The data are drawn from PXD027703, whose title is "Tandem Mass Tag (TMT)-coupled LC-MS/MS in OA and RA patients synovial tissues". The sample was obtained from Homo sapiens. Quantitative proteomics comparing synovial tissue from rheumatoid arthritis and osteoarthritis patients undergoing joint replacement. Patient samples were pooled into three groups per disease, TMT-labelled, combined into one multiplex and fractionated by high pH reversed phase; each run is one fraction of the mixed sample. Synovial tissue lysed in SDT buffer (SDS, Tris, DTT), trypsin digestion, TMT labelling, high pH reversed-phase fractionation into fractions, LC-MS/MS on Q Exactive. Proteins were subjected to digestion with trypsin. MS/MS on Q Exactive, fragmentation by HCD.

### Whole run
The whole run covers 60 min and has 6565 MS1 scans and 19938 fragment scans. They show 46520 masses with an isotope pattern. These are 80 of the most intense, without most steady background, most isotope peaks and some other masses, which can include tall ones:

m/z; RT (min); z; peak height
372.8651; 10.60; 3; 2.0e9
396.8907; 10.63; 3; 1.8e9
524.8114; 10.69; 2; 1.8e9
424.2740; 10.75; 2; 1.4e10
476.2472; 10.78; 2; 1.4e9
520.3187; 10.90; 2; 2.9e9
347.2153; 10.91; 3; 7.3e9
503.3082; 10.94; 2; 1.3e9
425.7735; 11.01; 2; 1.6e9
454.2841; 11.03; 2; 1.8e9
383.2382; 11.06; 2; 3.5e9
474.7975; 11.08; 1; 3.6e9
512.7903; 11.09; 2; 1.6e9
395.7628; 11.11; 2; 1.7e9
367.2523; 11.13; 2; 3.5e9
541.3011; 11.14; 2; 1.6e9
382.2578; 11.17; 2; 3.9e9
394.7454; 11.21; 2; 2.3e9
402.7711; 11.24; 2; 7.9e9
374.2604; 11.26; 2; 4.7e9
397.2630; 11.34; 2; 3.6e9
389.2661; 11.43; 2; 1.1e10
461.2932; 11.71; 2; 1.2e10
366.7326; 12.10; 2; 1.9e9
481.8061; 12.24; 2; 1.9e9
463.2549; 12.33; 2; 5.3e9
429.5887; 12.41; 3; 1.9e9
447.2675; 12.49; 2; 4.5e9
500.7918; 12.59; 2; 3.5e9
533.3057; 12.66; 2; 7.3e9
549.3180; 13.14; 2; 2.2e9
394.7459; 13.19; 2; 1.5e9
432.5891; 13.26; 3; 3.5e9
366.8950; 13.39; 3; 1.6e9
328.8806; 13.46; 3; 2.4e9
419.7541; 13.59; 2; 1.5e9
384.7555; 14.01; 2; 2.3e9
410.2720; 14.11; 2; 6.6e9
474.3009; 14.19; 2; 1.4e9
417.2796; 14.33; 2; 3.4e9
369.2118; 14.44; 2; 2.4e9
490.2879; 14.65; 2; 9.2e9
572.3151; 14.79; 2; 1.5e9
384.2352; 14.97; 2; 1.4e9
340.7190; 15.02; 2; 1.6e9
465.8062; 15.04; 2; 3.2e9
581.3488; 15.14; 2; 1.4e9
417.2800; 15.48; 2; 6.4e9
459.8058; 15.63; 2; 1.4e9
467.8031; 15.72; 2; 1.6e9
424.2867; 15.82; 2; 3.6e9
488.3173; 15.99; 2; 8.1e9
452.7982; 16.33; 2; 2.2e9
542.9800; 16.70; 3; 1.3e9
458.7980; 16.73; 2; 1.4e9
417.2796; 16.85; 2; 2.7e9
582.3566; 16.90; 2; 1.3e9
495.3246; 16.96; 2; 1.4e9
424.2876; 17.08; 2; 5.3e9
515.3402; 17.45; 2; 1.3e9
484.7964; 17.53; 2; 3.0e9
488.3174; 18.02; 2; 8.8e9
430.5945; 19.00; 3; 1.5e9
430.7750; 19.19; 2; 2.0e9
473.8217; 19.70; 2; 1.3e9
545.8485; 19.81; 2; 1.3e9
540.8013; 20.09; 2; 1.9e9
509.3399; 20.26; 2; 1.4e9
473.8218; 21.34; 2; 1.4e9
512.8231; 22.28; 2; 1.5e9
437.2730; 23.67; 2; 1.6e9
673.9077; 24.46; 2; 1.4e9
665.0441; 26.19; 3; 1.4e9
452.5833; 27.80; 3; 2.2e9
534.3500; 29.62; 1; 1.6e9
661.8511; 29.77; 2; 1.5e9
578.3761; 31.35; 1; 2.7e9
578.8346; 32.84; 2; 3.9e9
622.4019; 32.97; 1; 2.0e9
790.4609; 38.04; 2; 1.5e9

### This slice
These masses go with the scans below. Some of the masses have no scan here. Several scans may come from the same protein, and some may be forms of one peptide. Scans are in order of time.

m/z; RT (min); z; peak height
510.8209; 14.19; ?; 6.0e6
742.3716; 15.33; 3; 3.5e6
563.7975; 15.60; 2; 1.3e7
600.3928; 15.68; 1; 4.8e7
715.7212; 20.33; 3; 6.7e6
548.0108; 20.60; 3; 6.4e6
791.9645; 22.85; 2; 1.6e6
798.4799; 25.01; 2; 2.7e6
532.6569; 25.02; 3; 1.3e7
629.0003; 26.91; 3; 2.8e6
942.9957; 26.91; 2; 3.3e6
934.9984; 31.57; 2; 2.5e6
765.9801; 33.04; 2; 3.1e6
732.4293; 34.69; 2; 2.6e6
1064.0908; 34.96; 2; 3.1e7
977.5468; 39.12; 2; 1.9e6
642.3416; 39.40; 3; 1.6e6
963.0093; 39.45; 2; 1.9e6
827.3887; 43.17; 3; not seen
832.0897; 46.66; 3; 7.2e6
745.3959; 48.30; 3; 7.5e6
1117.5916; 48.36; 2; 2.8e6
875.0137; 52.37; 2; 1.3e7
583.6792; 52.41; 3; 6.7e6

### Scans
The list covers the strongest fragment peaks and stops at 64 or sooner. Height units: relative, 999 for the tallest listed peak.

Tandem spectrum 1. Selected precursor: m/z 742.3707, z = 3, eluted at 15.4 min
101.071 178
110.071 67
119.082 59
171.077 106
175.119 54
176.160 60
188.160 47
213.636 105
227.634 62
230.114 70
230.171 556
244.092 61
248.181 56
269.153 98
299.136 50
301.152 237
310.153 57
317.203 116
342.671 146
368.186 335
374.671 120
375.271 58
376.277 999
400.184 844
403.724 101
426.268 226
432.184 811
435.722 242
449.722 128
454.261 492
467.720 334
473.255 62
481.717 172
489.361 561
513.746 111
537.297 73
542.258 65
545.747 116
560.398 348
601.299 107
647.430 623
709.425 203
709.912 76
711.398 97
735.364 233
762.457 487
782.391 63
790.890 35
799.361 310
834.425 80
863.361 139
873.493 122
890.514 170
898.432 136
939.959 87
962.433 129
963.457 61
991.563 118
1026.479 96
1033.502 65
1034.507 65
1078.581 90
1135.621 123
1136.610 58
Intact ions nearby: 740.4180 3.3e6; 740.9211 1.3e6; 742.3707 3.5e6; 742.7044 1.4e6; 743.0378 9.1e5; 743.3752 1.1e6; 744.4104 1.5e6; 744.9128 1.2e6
Sequences that fit:
#1 (+229.16)-SHM(+15.99)M(+15.99)DVQGSTQDSAIK(+229.16): high
Annotated peaks: 376.277 = y1+; 489.361 = y2+; 560.398 = y3+; 647.430 = y4+; 762.457 = y5+; 890.514 = y6+; 991.563 = y7+; 1135.621 = y9+; 317.203 = b1+; 454.261 = b2+; 227.634 = b2++; 601.299 = b3+; 301.152 = b3++; 374.671 = b4++; 863.361 = b5+; 432.184 = b5++; 962.433 = b6+; 481.717 = b6++; 545.747 = b7++; 873.493 = y6-NH3+; 537.297 = b3-CH4SO+; 799.361 = b5-CH4SO+; 898.432 = b6-CH4SO+; 426.268 = a2+; 230.114 = internal-TQ; 244.092 = internal-QD; 400.184 = internal-DVQG; 101.071 = immonium Q; 110.071 = immonium H; 230.171 = cleaved tag

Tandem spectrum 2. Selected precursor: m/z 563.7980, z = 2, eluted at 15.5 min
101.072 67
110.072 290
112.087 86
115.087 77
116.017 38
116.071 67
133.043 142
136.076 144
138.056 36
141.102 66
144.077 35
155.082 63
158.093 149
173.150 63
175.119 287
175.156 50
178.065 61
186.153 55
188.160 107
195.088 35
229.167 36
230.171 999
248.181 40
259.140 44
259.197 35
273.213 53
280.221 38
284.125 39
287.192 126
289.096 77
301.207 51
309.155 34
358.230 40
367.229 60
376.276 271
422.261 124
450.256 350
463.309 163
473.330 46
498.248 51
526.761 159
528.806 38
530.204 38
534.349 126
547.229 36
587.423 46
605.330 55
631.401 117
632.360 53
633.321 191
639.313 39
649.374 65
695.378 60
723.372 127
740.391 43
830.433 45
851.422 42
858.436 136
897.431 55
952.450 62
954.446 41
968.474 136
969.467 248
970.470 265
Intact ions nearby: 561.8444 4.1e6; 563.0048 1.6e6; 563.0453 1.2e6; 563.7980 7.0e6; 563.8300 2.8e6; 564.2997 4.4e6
Sequences that fit:
#1 (+229.16)-GYIC(+57.02)QTR: high
Annotated peaks: 175.119 = y1+; 287.192 = b1+; 450.256 = b2+; 723.372 = b4+; 158.093 = y1-NH3+; 259.140 = y2-NH3+; 547.229 = y4-NH3+; 259.197 = a1+; 422.261 = a2+; 695.378 = a4+; 101.072 = immonium Q; 112.087 = immonium R-NH3; 133.043 = immonium C(cam); 136.076 = immonium Y; 230.171 = cleaved tag

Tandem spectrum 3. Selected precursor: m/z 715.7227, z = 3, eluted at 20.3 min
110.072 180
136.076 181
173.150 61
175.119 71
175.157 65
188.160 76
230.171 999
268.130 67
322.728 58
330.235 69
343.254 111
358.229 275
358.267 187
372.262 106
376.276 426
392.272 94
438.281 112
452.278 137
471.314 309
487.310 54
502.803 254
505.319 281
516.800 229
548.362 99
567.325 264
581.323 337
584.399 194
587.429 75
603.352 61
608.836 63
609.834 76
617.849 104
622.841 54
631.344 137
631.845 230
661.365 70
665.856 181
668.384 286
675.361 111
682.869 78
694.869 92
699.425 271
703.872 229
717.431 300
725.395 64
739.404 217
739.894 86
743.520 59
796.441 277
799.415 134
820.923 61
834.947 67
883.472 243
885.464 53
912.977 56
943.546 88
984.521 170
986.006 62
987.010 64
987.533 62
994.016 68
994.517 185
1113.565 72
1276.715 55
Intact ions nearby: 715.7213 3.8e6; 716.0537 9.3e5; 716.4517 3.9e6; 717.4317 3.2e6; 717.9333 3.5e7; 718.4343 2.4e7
Sequences that fit:
#1 (+229.16)-K(+229.16)GVC(+57.02)EETSGAYEK(+229.16): high
Annotated peaks: 376.276 = y1+; 505.319 = y2+; 668.384 = y3+; 796.441 = y5+; 883.472 = y6+; 984.521 = y7+; 1113.565 = y8+; 587.429 = b1+; 322.728 = b2++; 743.520 = b3+; 372.262 = b3++; 452.278 = b4++; 516.800 = b5++; 581.323 = b6++; 631.845 = b7++; 675.361 = b8++; 703.872 = b9++; 820.923 = b11++; 358.267 = y1-H2O+; 487.310 = y2-H2O+; 622.841 = b7-H2O++; 694.869 = b9-H2O++; 136.076 = immonium Y; 230.171 = cleaved tag

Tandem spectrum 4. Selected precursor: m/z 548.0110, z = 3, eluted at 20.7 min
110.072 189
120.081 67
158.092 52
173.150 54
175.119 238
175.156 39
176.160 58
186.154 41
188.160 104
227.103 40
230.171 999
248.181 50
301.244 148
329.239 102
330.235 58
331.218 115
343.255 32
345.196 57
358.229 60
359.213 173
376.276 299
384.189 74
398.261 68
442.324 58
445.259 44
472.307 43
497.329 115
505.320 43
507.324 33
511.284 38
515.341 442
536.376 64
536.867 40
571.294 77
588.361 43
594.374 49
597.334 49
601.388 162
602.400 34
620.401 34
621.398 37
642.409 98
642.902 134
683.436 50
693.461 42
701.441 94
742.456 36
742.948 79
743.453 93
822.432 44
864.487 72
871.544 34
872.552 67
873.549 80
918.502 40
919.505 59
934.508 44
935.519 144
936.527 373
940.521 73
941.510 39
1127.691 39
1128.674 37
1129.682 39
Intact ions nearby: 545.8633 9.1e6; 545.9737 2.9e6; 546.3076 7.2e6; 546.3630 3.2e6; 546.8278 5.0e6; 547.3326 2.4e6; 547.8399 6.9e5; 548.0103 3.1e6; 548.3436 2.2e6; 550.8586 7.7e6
Sequences that fit:
#1 (+229.16)-EPDIK(+229.16)PQK(+229.16): low
Annotated peaks: 376.276 = y1+; 601.388 = y3+; 642.409 = y7++; 359.213 = b1+; 571.294 = b3+; 331.218 = a1+; 230.171 = cleaved tag

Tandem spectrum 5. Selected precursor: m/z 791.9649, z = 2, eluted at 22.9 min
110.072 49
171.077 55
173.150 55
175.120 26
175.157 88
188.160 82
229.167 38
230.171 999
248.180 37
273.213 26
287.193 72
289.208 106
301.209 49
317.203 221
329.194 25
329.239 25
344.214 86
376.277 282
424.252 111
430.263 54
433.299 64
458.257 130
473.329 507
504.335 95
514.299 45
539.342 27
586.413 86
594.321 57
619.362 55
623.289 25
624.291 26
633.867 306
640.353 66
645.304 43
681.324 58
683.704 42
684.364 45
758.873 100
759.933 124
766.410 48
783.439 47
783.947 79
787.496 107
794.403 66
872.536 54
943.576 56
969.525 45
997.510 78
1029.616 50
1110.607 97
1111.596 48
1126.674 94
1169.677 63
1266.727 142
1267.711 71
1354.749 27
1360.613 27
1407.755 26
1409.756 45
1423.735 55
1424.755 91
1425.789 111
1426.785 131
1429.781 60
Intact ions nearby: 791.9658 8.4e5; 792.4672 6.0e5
Sequences that fit:
#1 (+229.16)-SPPEAGTQLPK(+229.16): high
Annotated peaks: 376.277 = y1+; 473.329 = y2+; 586.413 = y3+; 872.536 = y6+; 943.576 = y7+; 1169.677 = y9+; 1266.727 = y10+; 633.867 = y10++; 317.203 = b1+; 640.353 = b4+; 997.510 = b8+; 1110.607 = b9+; 289.208 = a1+; 969.525 = a8+; 230.171 = cleaved tag

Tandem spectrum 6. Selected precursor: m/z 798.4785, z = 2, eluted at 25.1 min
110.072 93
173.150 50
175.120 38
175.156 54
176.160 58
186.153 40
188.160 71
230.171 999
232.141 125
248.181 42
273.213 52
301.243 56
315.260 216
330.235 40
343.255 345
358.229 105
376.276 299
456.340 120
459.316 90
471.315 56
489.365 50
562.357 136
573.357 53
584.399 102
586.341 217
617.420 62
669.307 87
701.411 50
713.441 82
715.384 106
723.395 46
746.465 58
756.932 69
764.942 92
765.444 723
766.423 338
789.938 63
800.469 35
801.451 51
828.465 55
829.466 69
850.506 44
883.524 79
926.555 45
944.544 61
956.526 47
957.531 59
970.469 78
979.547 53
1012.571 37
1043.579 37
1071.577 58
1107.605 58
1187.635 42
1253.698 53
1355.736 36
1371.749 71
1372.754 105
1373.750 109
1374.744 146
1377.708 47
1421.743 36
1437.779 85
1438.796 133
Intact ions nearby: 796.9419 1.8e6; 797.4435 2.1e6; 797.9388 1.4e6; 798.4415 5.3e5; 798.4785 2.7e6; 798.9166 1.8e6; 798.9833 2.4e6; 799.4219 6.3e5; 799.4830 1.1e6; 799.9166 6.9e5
Sequences that fit:
#1 (+229.16)-ILQEHEQIK(+229.16): high
Annotated peaks: 376.276 = y1+; 489.365 = y2+; 617.420 = y3+; 746.465 = y4+; 883.524 = y5+; 1012.571 = y6+; 1253.698 = y8+; 343.255 = b1+; 456.340 = b2+; 584.399 = b3+; 713.441 = b4+; 850.506 = b5+; 979.547 = b6+; 1107.605 = b7+; 315.260 = a1+; 110.072 = immonium H; 230.171 = cleaved tag

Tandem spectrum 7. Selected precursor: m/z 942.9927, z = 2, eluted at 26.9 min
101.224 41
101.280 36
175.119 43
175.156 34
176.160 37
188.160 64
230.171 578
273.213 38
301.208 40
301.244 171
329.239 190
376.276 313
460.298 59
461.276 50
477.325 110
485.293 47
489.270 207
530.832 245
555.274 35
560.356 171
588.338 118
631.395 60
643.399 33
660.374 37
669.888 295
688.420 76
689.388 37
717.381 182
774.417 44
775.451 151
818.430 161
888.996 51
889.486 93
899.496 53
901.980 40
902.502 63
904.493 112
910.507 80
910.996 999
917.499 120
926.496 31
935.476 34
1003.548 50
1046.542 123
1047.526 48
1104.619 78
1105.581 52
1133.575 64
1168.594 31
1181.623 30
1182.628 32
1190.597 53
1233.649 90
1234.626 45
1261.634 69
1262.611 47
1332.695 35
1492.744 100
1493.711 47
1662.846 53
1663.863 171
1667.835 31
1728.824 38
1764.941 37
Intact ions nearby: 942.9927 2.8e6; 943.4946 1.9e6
Sequences that fit:
#1 (+229.16)-VC(+57.02)VETVESGAM(+15.99)TK(+229.16): high
Annotated peaks: 376.276 = y1+; 477.325 = y2+; 329.239 = b1+; 489.270 = b2+; 588.338 = b3+; 717.381 = b4+; 818.430 = b5+; 917.499 = b6+; 1046.542 = b7+; 1133.575 = b8+; 1190.597 = b9+; 1261.634 = b10+; 460.298 = y2-NH3+; 631.395 = y4-CH4SO+; 688.420 = y5-CH4SO+; 775.451 = y6-CH4SO+; 904.493 = y7-CH4SO+; 1104.619 = y9-CH4SO+; 1233.649 = y10-CH4SO+; 899.496 = b6-H2O+; 301.244 = a1+; 461.276 = a2+; 689.388 = a4+; 1105.581 = a8+; 910.996 = parent-CH4SO++; 230.171 = cleaved tag

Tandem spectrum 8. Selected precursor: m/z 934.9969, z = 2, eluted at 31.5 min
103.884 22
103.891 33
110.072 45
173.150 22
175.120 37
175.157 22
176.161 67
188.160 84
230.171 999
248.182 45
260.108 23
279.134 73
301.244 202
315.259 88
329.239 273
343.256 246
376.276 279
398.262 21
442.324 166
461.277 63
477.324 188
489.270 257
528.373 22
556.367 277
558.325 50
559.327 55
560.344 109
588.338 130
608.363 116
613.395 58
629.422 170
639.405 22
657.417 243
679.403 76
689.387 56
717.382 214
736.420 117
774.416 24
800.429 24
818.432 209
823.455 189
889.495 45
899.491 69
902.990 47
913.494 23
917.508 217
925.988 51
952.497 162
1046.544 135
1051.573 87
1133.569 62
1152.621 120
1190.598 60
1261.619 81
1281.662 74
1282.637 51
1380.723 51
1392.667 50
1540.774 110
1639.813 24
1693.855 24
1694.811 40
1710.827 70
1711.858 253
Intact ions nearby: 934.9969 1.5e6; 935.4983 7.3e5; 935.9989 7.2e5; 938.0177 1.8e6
Compared with scan 7, this peptide measures about 15.99 Da lighter. Recurring here: scan 7's b5+, b6+, b7+, b8+, b9+, b10+, y1+ and y2+.
Sequences that fit:
#1 (+229.16)-VC(+57.02)VETVESGAMTK(+229.16): high
Annotated peaks: 376.276 = y1+; 477.324 = y2+; 608.363 = y3+; 679.403 = y4+; 736.420 = y5+; 823.455 = y6+; 952.497 = y7+; 1051.573 = y8+; 1152.621 = y9+; 1281.662 = y10+; 1380.723 = y11+; 1540.774 = y12+; 329.239 = b1+; 489.270 = b2+; 588.338 = b3+; 717.382 = b4+; 818.432 = b5+; 917.508 = b6+; 1046.544 = b7+; 1133.569 = b8+; 1190.598 = b9+; 1261.619 = b10+; 1392.667 = b11+; 800.429 = b5-H2O+; 899.491 = b6-H2O+; 301.244 = a1+; 461.277 = a2+; 560.344 = a3+; 689.387 = a4+; 925.988 = parent-H2O++; 260.108 = internal-C(+57.02)V; 230.171 = cleaved tag

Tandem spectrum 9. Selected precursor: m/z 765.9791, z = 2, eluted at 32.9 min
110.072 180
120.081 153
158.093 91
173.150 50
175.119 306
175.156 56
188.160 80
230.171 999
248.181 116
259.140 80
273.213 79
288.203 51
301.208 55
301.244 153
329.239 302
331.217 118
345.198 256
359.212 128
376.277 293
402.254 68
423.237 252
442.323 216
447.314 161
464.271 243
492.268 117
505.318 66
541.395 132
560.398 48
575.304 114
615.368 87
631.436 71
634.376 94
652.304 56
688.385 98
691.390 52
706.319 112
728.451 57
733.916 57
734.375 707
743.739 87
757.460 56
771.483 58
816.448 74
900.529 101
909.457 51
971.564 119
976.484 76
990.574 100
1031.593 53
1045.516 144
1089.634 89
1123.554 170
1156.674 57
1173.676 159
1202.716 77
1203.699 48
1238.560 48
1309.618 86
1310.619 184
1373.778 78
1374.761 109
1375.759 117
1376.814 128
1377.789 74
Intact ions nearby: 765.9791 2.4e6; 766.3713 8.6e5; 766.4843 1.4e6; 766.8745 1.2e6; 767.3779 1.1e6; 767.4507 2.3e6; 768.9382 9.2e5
Sequences that fit:
#1 (+229.16)-VIVTEEAIAK(+229.16): high
Annotated peaks: 376.277 = y1+; 447.314 = y2+; 560.398 = y3+; 631.436 = y4+; 990.574 = y7+; 1089.634 = y8+; 1202.716 = y9+; 329.239 = b1+; 442.323 = b2+; 541.395 = b3+; 771.483 = b5+; 900.529 = b6+; 971.564 = b7+; 301.244 = a1+; 230.171 = cleaved tag

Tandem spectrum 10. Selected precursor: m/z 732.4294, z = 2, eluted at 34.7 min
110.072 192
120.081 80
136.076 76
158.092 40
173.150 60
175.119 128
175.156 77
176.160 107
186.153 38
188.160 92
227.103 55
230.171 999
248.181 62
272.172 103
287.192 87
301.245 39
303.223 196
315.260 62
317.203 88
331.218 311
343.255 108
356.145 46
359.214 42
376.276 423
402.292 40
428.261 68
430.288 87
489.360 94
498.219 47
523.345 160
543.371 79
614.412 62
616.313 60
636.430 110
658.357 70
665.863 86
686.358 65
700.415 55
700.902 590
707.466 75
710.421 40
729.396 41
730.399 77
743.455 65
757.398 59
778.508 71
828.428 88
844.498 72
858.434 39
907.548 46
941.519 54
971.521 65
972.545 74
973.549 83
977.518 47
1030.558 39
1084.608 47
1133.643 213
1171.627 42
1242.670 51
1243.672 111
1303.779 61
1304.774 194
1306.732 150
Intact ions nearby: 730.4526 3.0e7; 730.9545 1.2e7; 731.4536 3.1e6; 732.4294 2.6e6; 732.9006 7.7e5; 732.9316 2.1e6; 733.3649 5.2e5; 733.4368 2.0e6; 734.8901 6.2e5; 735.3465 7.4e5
Sequences that fit:
#1 (+229.16)-TPEEAALFK(+229.16): high
Annotated peaks: 376.276 = y1+; 523.345 = y2+; 636.430 = y3+; 707.466 = y4+; 778.508 = y5+; 907.548 = y6+; 1133.643 = y8+; 331.218 = b1+; 686.358 = b4+; 757.398 = b5+; 828.428 = b6+; 941.519 = b7+; 303.223 = a1+; 729.396 = a5+; 356.145 = internal-PEE; 498.219 = internal-PEEAA; 120.081 = immonium F; 230.171 = cleaved tag

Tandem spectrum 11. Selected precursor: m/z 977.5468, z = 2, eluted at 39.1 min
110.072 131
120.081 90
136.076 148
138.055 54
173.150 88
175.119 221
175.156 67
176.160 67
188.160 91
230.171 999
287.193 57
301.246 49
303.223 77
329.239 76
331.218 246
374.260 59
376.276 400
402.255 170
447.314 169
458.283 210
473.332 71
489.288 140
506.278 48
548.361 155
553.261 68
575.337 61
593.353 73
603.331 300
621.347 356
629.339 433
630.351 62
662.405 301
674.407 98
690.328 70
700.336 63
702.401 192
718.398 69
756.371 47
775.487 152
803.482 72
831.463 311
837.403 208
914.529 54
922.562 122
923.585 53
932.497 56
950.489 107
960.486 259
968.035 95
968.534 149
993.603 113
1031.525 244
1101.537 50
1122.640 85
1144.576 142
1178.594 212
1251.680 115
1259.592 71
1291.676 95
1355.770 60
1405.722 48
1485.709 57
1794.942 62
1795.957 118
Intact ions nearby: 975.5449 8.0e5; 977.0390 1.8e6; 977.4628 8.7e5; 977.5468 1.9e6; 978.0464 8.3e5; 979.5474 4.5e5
Sequences that fit: unidentified

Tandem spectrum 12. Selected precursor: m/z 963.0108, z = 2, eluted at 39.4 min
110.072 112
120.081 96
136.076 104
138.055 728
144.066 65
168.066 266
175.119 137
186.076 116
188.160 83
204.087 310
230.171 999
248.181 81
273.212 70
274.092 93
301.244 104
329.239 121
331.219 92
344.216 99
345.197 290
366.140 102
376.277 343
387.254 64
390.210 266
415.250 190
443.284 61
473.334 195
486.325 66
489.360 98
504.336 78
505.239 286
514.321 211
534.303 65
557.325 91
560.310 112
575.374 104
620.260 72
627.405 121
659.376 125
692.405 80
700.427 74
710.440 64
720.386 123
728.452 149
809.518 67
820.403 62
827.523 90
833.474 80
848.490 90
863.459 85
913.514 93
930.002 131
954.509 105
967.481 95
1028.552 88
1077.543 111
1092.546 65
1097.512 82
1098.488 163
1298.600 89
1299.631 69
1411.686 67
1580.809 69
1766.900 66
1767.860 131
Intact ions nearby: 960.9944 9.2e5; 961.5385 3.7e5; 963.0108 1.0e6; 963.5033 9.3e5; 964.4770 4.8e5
Sequences that fit:
#1 (+229.16)-VNNYIEDC(+57.02)IAQK(+229.16): fairly high
Annotated peaks: 376.277 = y1+; 504.336 = y2+; 575.374 = y3+; 848.490 = y5+; 329.239 = b1+; 443.284 = b2+; 557.325 = b3+; 720.386 = b4+; 833.474 = b5+; 1077.543 = b7+; 486.325 = y2-H2O+; 301.244 = a1+; 954.509 = parent-NH3++; 136.076 = immonium Y; 230.171 = cleaved tag
Apparently also in the isolation window: (+229.16)-NAVITVPAYFNDSQR (2+, m/z 962.51): 175.119 = y1+; 390.210 = y3+; 415.250 = b2+; 505.239 = y4+; 514.321 = b3+; 627.405 = b4+; 728.452 = b5+; 827.523 = b6+; 1580.809 = y14+

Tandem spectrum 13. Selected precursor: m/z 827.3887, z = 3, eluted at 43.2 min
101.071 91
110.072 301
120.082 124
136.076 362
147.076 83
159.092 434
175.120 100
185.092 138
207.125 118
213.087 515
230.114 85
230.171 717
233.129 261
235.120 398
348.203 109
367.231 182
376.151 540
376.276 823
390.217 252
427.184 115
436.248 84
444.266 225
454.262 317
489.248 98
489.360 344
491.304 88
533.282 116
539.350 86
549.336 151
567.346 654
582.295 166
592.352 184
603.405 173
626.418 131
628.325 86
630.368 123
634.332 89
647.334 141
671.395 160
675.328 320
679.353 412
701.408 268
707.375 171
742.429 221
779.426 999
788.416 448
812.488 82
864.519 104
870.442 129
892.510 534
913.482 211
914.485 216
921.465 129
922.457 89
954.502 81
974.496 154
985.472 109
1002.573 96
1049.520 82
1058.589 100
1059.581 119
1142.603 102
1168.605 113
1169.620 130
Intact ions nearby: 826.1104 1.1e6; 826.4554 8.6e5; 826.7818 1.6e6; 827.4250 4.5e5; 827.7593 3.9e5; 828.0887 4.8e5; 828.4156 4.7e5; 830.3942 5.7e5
Sequences that fit:
#1 (+229.16)-SDGWLWC(+57.02)GTTTDYDTDK(+229.16) at M+1: high
Annotated peaks: 376.276 = y1+; 491.304 = y2+; 592.352 = y3+; 707.375 = y4+; 870.442 = y5+; 985.472 = y6+; 489.248 = b3+; 675.328 = b4+; 788.416 = b5+; 974.496 = b6+; 647.334 = a4+; 136.076 = immonium Y; 159.092 = immonium W; 230.171 = cleaved tag

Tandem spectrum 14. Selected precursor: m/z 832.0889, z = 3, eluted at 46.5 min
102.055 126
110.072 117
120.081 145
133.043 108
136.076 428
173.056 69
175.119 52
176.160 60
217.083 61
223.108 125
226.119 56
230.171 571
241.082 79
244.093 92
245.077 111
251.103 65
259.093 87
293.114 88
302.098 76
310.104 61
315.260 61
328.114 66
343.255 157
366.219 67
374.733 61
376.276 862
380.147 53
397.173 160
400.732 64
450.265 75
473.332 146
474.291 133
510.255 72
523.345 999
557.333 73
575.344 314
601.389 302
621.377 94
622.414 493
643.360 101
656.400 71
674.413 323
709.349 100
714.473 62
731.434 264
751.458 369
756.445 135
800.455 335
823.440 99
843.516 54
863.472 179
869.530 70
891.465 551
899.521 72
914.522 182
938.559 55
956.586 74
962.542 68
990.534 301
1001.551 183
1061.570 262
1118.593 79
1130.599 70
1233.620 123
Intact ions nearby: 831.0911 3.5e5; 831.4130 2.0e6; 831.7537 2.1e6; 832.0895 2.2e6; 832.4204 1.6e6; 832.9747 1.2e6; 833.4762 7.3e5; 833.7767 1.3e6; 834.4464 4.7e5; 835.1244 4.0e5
Sequences that fit:
#1 (+229.16)-YQPLASTASDNDFVTPEPRR at M+1: very low
#2 (+229.16)-YQPLASTASDN(+0.98)DFVTPEPRR: very low
Annotated peaks, taking the likeliest candidate: 175.119 = y1+; 1001.551 = y8+; 731.434 = b4+; 990.534 = b7+; 1061.570 = b8+; 1130.599 = b9-H2O+; 962.542 = a7+; 102.055 = immonium E; 120.081 = immonium F; 136.076 = immonium Y; 230.171 = cleaved tag

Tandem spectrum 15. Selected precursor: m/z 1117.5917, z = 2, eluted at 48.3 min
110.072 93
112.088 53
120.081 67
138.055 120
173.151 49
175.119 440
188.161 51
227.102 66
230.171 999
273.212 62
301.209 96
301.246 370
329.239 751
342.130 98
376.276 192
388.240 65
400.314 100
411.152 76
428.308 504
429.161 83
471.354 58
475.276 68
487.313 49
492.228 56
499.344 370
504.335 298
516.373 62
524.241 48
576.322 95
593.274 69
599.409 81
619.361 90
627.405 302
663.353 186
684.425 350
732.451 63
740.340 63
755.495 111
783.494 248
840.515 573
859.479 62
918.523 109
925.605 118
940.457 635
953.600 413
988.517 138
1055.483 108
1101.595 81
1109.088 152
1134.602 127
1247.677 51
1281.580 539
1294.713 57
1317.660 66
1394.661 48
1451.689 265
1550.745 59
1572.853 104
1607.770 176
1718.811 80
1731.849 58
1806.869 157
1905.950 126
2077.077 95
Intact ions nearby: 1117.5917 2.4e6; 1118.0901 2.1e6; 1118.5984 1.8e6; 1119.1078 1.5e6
Sequences that fit:
#1 (+229.16)-VVAQGVGIPEDSIFTMADR: high
Annotated peaks: 175.119 = y1+; 492.228 = y4+; 593.274 = y5+; 740.340 = y6+; 940.457 = y8+; 1055.483 = y9+; 1281.580 = y11+; 1394.661 = y12+; 1451.689 = y13+; 1550.745 = y14+; 1607.770 = y15+; 1806.869 = y17+; 1905.950 = y18+; 329.239 = b1+; 428.308 = b2+; 499.344 = b3+; 627.405 = b4+; 684.425 = b5+; 783.494 = b6+; 840.515 = b7+; 953.600 = b8+; 1294.713 = b11+; 1718.811 = y16-NH3+; 301.246 = a1+; 400.314 = a2+; 471.354 = a3+; 599.409 = a4+; 755.495 = a6+; 925.605 = a8+; 227.102 = internal-PE; 342.130 = internal-PED; 429.161 = internal-PEDS; 112.088 = immonium R-NH3; 120.081 = immonium F; 230.171 = cleaved tag

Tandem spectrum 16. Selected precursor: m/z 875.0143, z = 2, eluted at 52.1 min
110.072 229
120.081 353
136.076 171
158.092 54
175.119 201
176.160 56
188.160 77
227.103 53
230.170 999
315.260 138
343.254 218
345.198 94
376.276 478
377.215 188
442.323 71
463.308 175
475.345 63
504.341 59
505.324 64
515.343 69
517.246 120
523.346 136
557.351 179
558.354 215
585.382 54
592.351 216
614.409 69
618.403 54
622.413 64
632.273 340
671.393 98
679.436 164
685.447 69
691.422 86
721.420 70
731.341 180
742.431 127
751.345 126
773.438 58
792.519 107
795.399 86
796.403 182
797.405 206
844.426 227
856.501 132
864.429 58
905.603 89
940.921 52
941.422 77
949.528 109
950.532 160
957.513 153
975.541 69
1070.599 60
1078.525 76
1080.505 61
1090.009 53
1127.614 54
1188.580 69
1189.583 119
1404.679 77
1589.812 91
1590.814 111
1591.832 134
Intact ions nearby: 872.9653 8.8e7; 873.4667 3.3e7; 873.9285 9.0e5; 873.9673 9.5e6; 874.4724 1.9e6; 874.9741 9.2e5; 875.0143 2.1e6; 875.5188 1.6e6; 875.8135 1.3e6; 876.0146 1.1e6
Sequences that fit:
#1 (+229.16)-DGDDVIIIGVFK(+229.16): high
Annotated peaks: 376.276 = y1+; 523.346 = y2+; 622.413 = y3+; 679.436 = y4+; 792.519 = y5+; 905.603 = y6+; 345.198 = b1+; 517.246 = b3+; 632.273 = b4+; 731.341 = b5+; 844.426 = b6+; 957.513 = b7+; 1070.599 = b8+; 1127.614 = b9+; 120.081 = immonium F; 230.170 = cleaved tag

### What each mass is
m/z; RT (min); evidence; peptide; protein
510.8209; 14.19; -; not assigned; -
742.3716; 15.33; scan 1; (+229.16)-SHM(+15.99)M(+15.99)DVQGSTQDSAIK(+229.16); PDIA4
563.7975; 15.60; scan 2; (+229.16)-GYIC(+57.02)QTR; MRC1
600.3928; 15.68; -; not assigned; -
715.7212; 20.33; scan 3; (+229.16)-K(+229.16)GVC(+57.02)EETSGAYEK(+229.16); AMBP
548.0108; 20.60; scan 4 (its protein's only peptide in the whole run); (+229.16)-EPDIK(+229.16)PQK(+229.16) (only a guess); BROX, if the peptide is right (rests on one peptide)
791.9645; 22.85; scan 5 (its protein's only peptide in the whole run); (+229.16)-SPPEAGTQLPK(+229.16); GPR107 (rests on one peptide)
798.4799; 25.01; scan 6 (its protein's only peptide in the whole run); (+229.16)-ILQEHEQIK(+229.16); EIF3A (rests on one peptide)
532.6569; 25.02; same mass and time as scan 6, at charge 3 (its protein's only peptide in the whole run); (+229.16)-ILQEHEQIK(+229.16); EIF3A (rests on one peptide)
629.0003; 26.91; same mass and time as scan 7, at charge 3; (+229.16)-VC(+57.02)VETVESGAM(+15.99)TK(+229.16); IDH2
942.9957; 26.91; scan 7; (+229.16)-VC(+57.02)VETVESGAM(+15.99)TK(+229.16); IDH2
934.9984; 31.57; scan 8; (+229.16)-VC(+57.02)VETVESGAMTK(+229.16); IDH2
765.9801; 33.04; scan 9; (+229.16)-VIVTEEAIAK(+229.16); AARS1
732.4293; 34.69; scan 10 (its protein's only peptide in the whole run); (+229.16)-TPEEAALFK(+229.16); RANBP2 (rests on one peptide)
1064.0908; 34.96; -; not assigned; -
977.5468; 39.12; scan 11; not assigned; -
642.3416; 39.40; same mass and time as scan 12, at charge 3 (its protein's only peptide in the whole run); (+229.16)-VNNYIEDC(+57.02)IAQK(+229.16); VPS33A (rests on one peptide)
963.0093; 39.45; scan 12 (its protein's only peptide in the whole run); (+229.16)-VNNYIEDC(+57.02)IAQK(+229.16); VPS33A (rests on one peptide)
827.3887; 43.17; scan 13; (+229.16)-SDGWLWC(+57.02)GTTTDYDTDK(+229.16) at M+1; MRC1
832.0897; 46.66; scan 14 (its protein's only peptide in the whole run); (+229.16)-YQPLASTASDNDFVTPEPRR at M+1 (only a guess); NCAPD2, if the peptide is right (rests on one peptide)
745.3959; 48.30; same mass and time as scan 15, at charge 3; (+229.16)-VVAQGVGIPEDSIFTMADR; AMBP
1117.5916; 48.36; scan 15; (+229.16)-VVAQGVGIPEDSIFTMADR; AMBP
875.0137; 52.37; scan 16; (+229.16)-DGDDVIIIGVFK(+229.16); PDIA4
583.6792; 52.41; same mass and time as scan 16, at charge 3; (+229.16)-DGDDVIIIGVFK(+229.16); PDIA4

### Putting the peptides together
- Scans 1 and 16: 2 peptides of Protein disulfide-isomerase A4 (PDIA4, P13667). These scans cover residues 302-313 and 371-386 of its 645 residues.
- Scans 2 and 13: 2 peptides of Macrophage mannose receptor 1 (MRC1, P22897). These scans cover residues 188-204 and 1076-1082 of its 1456 residues.
- Scans 3 and 15: 2 peptides of Protein AMBP (AMBP, P02760). These scans cover residues 88-100 and 167-185 of its 352 residues.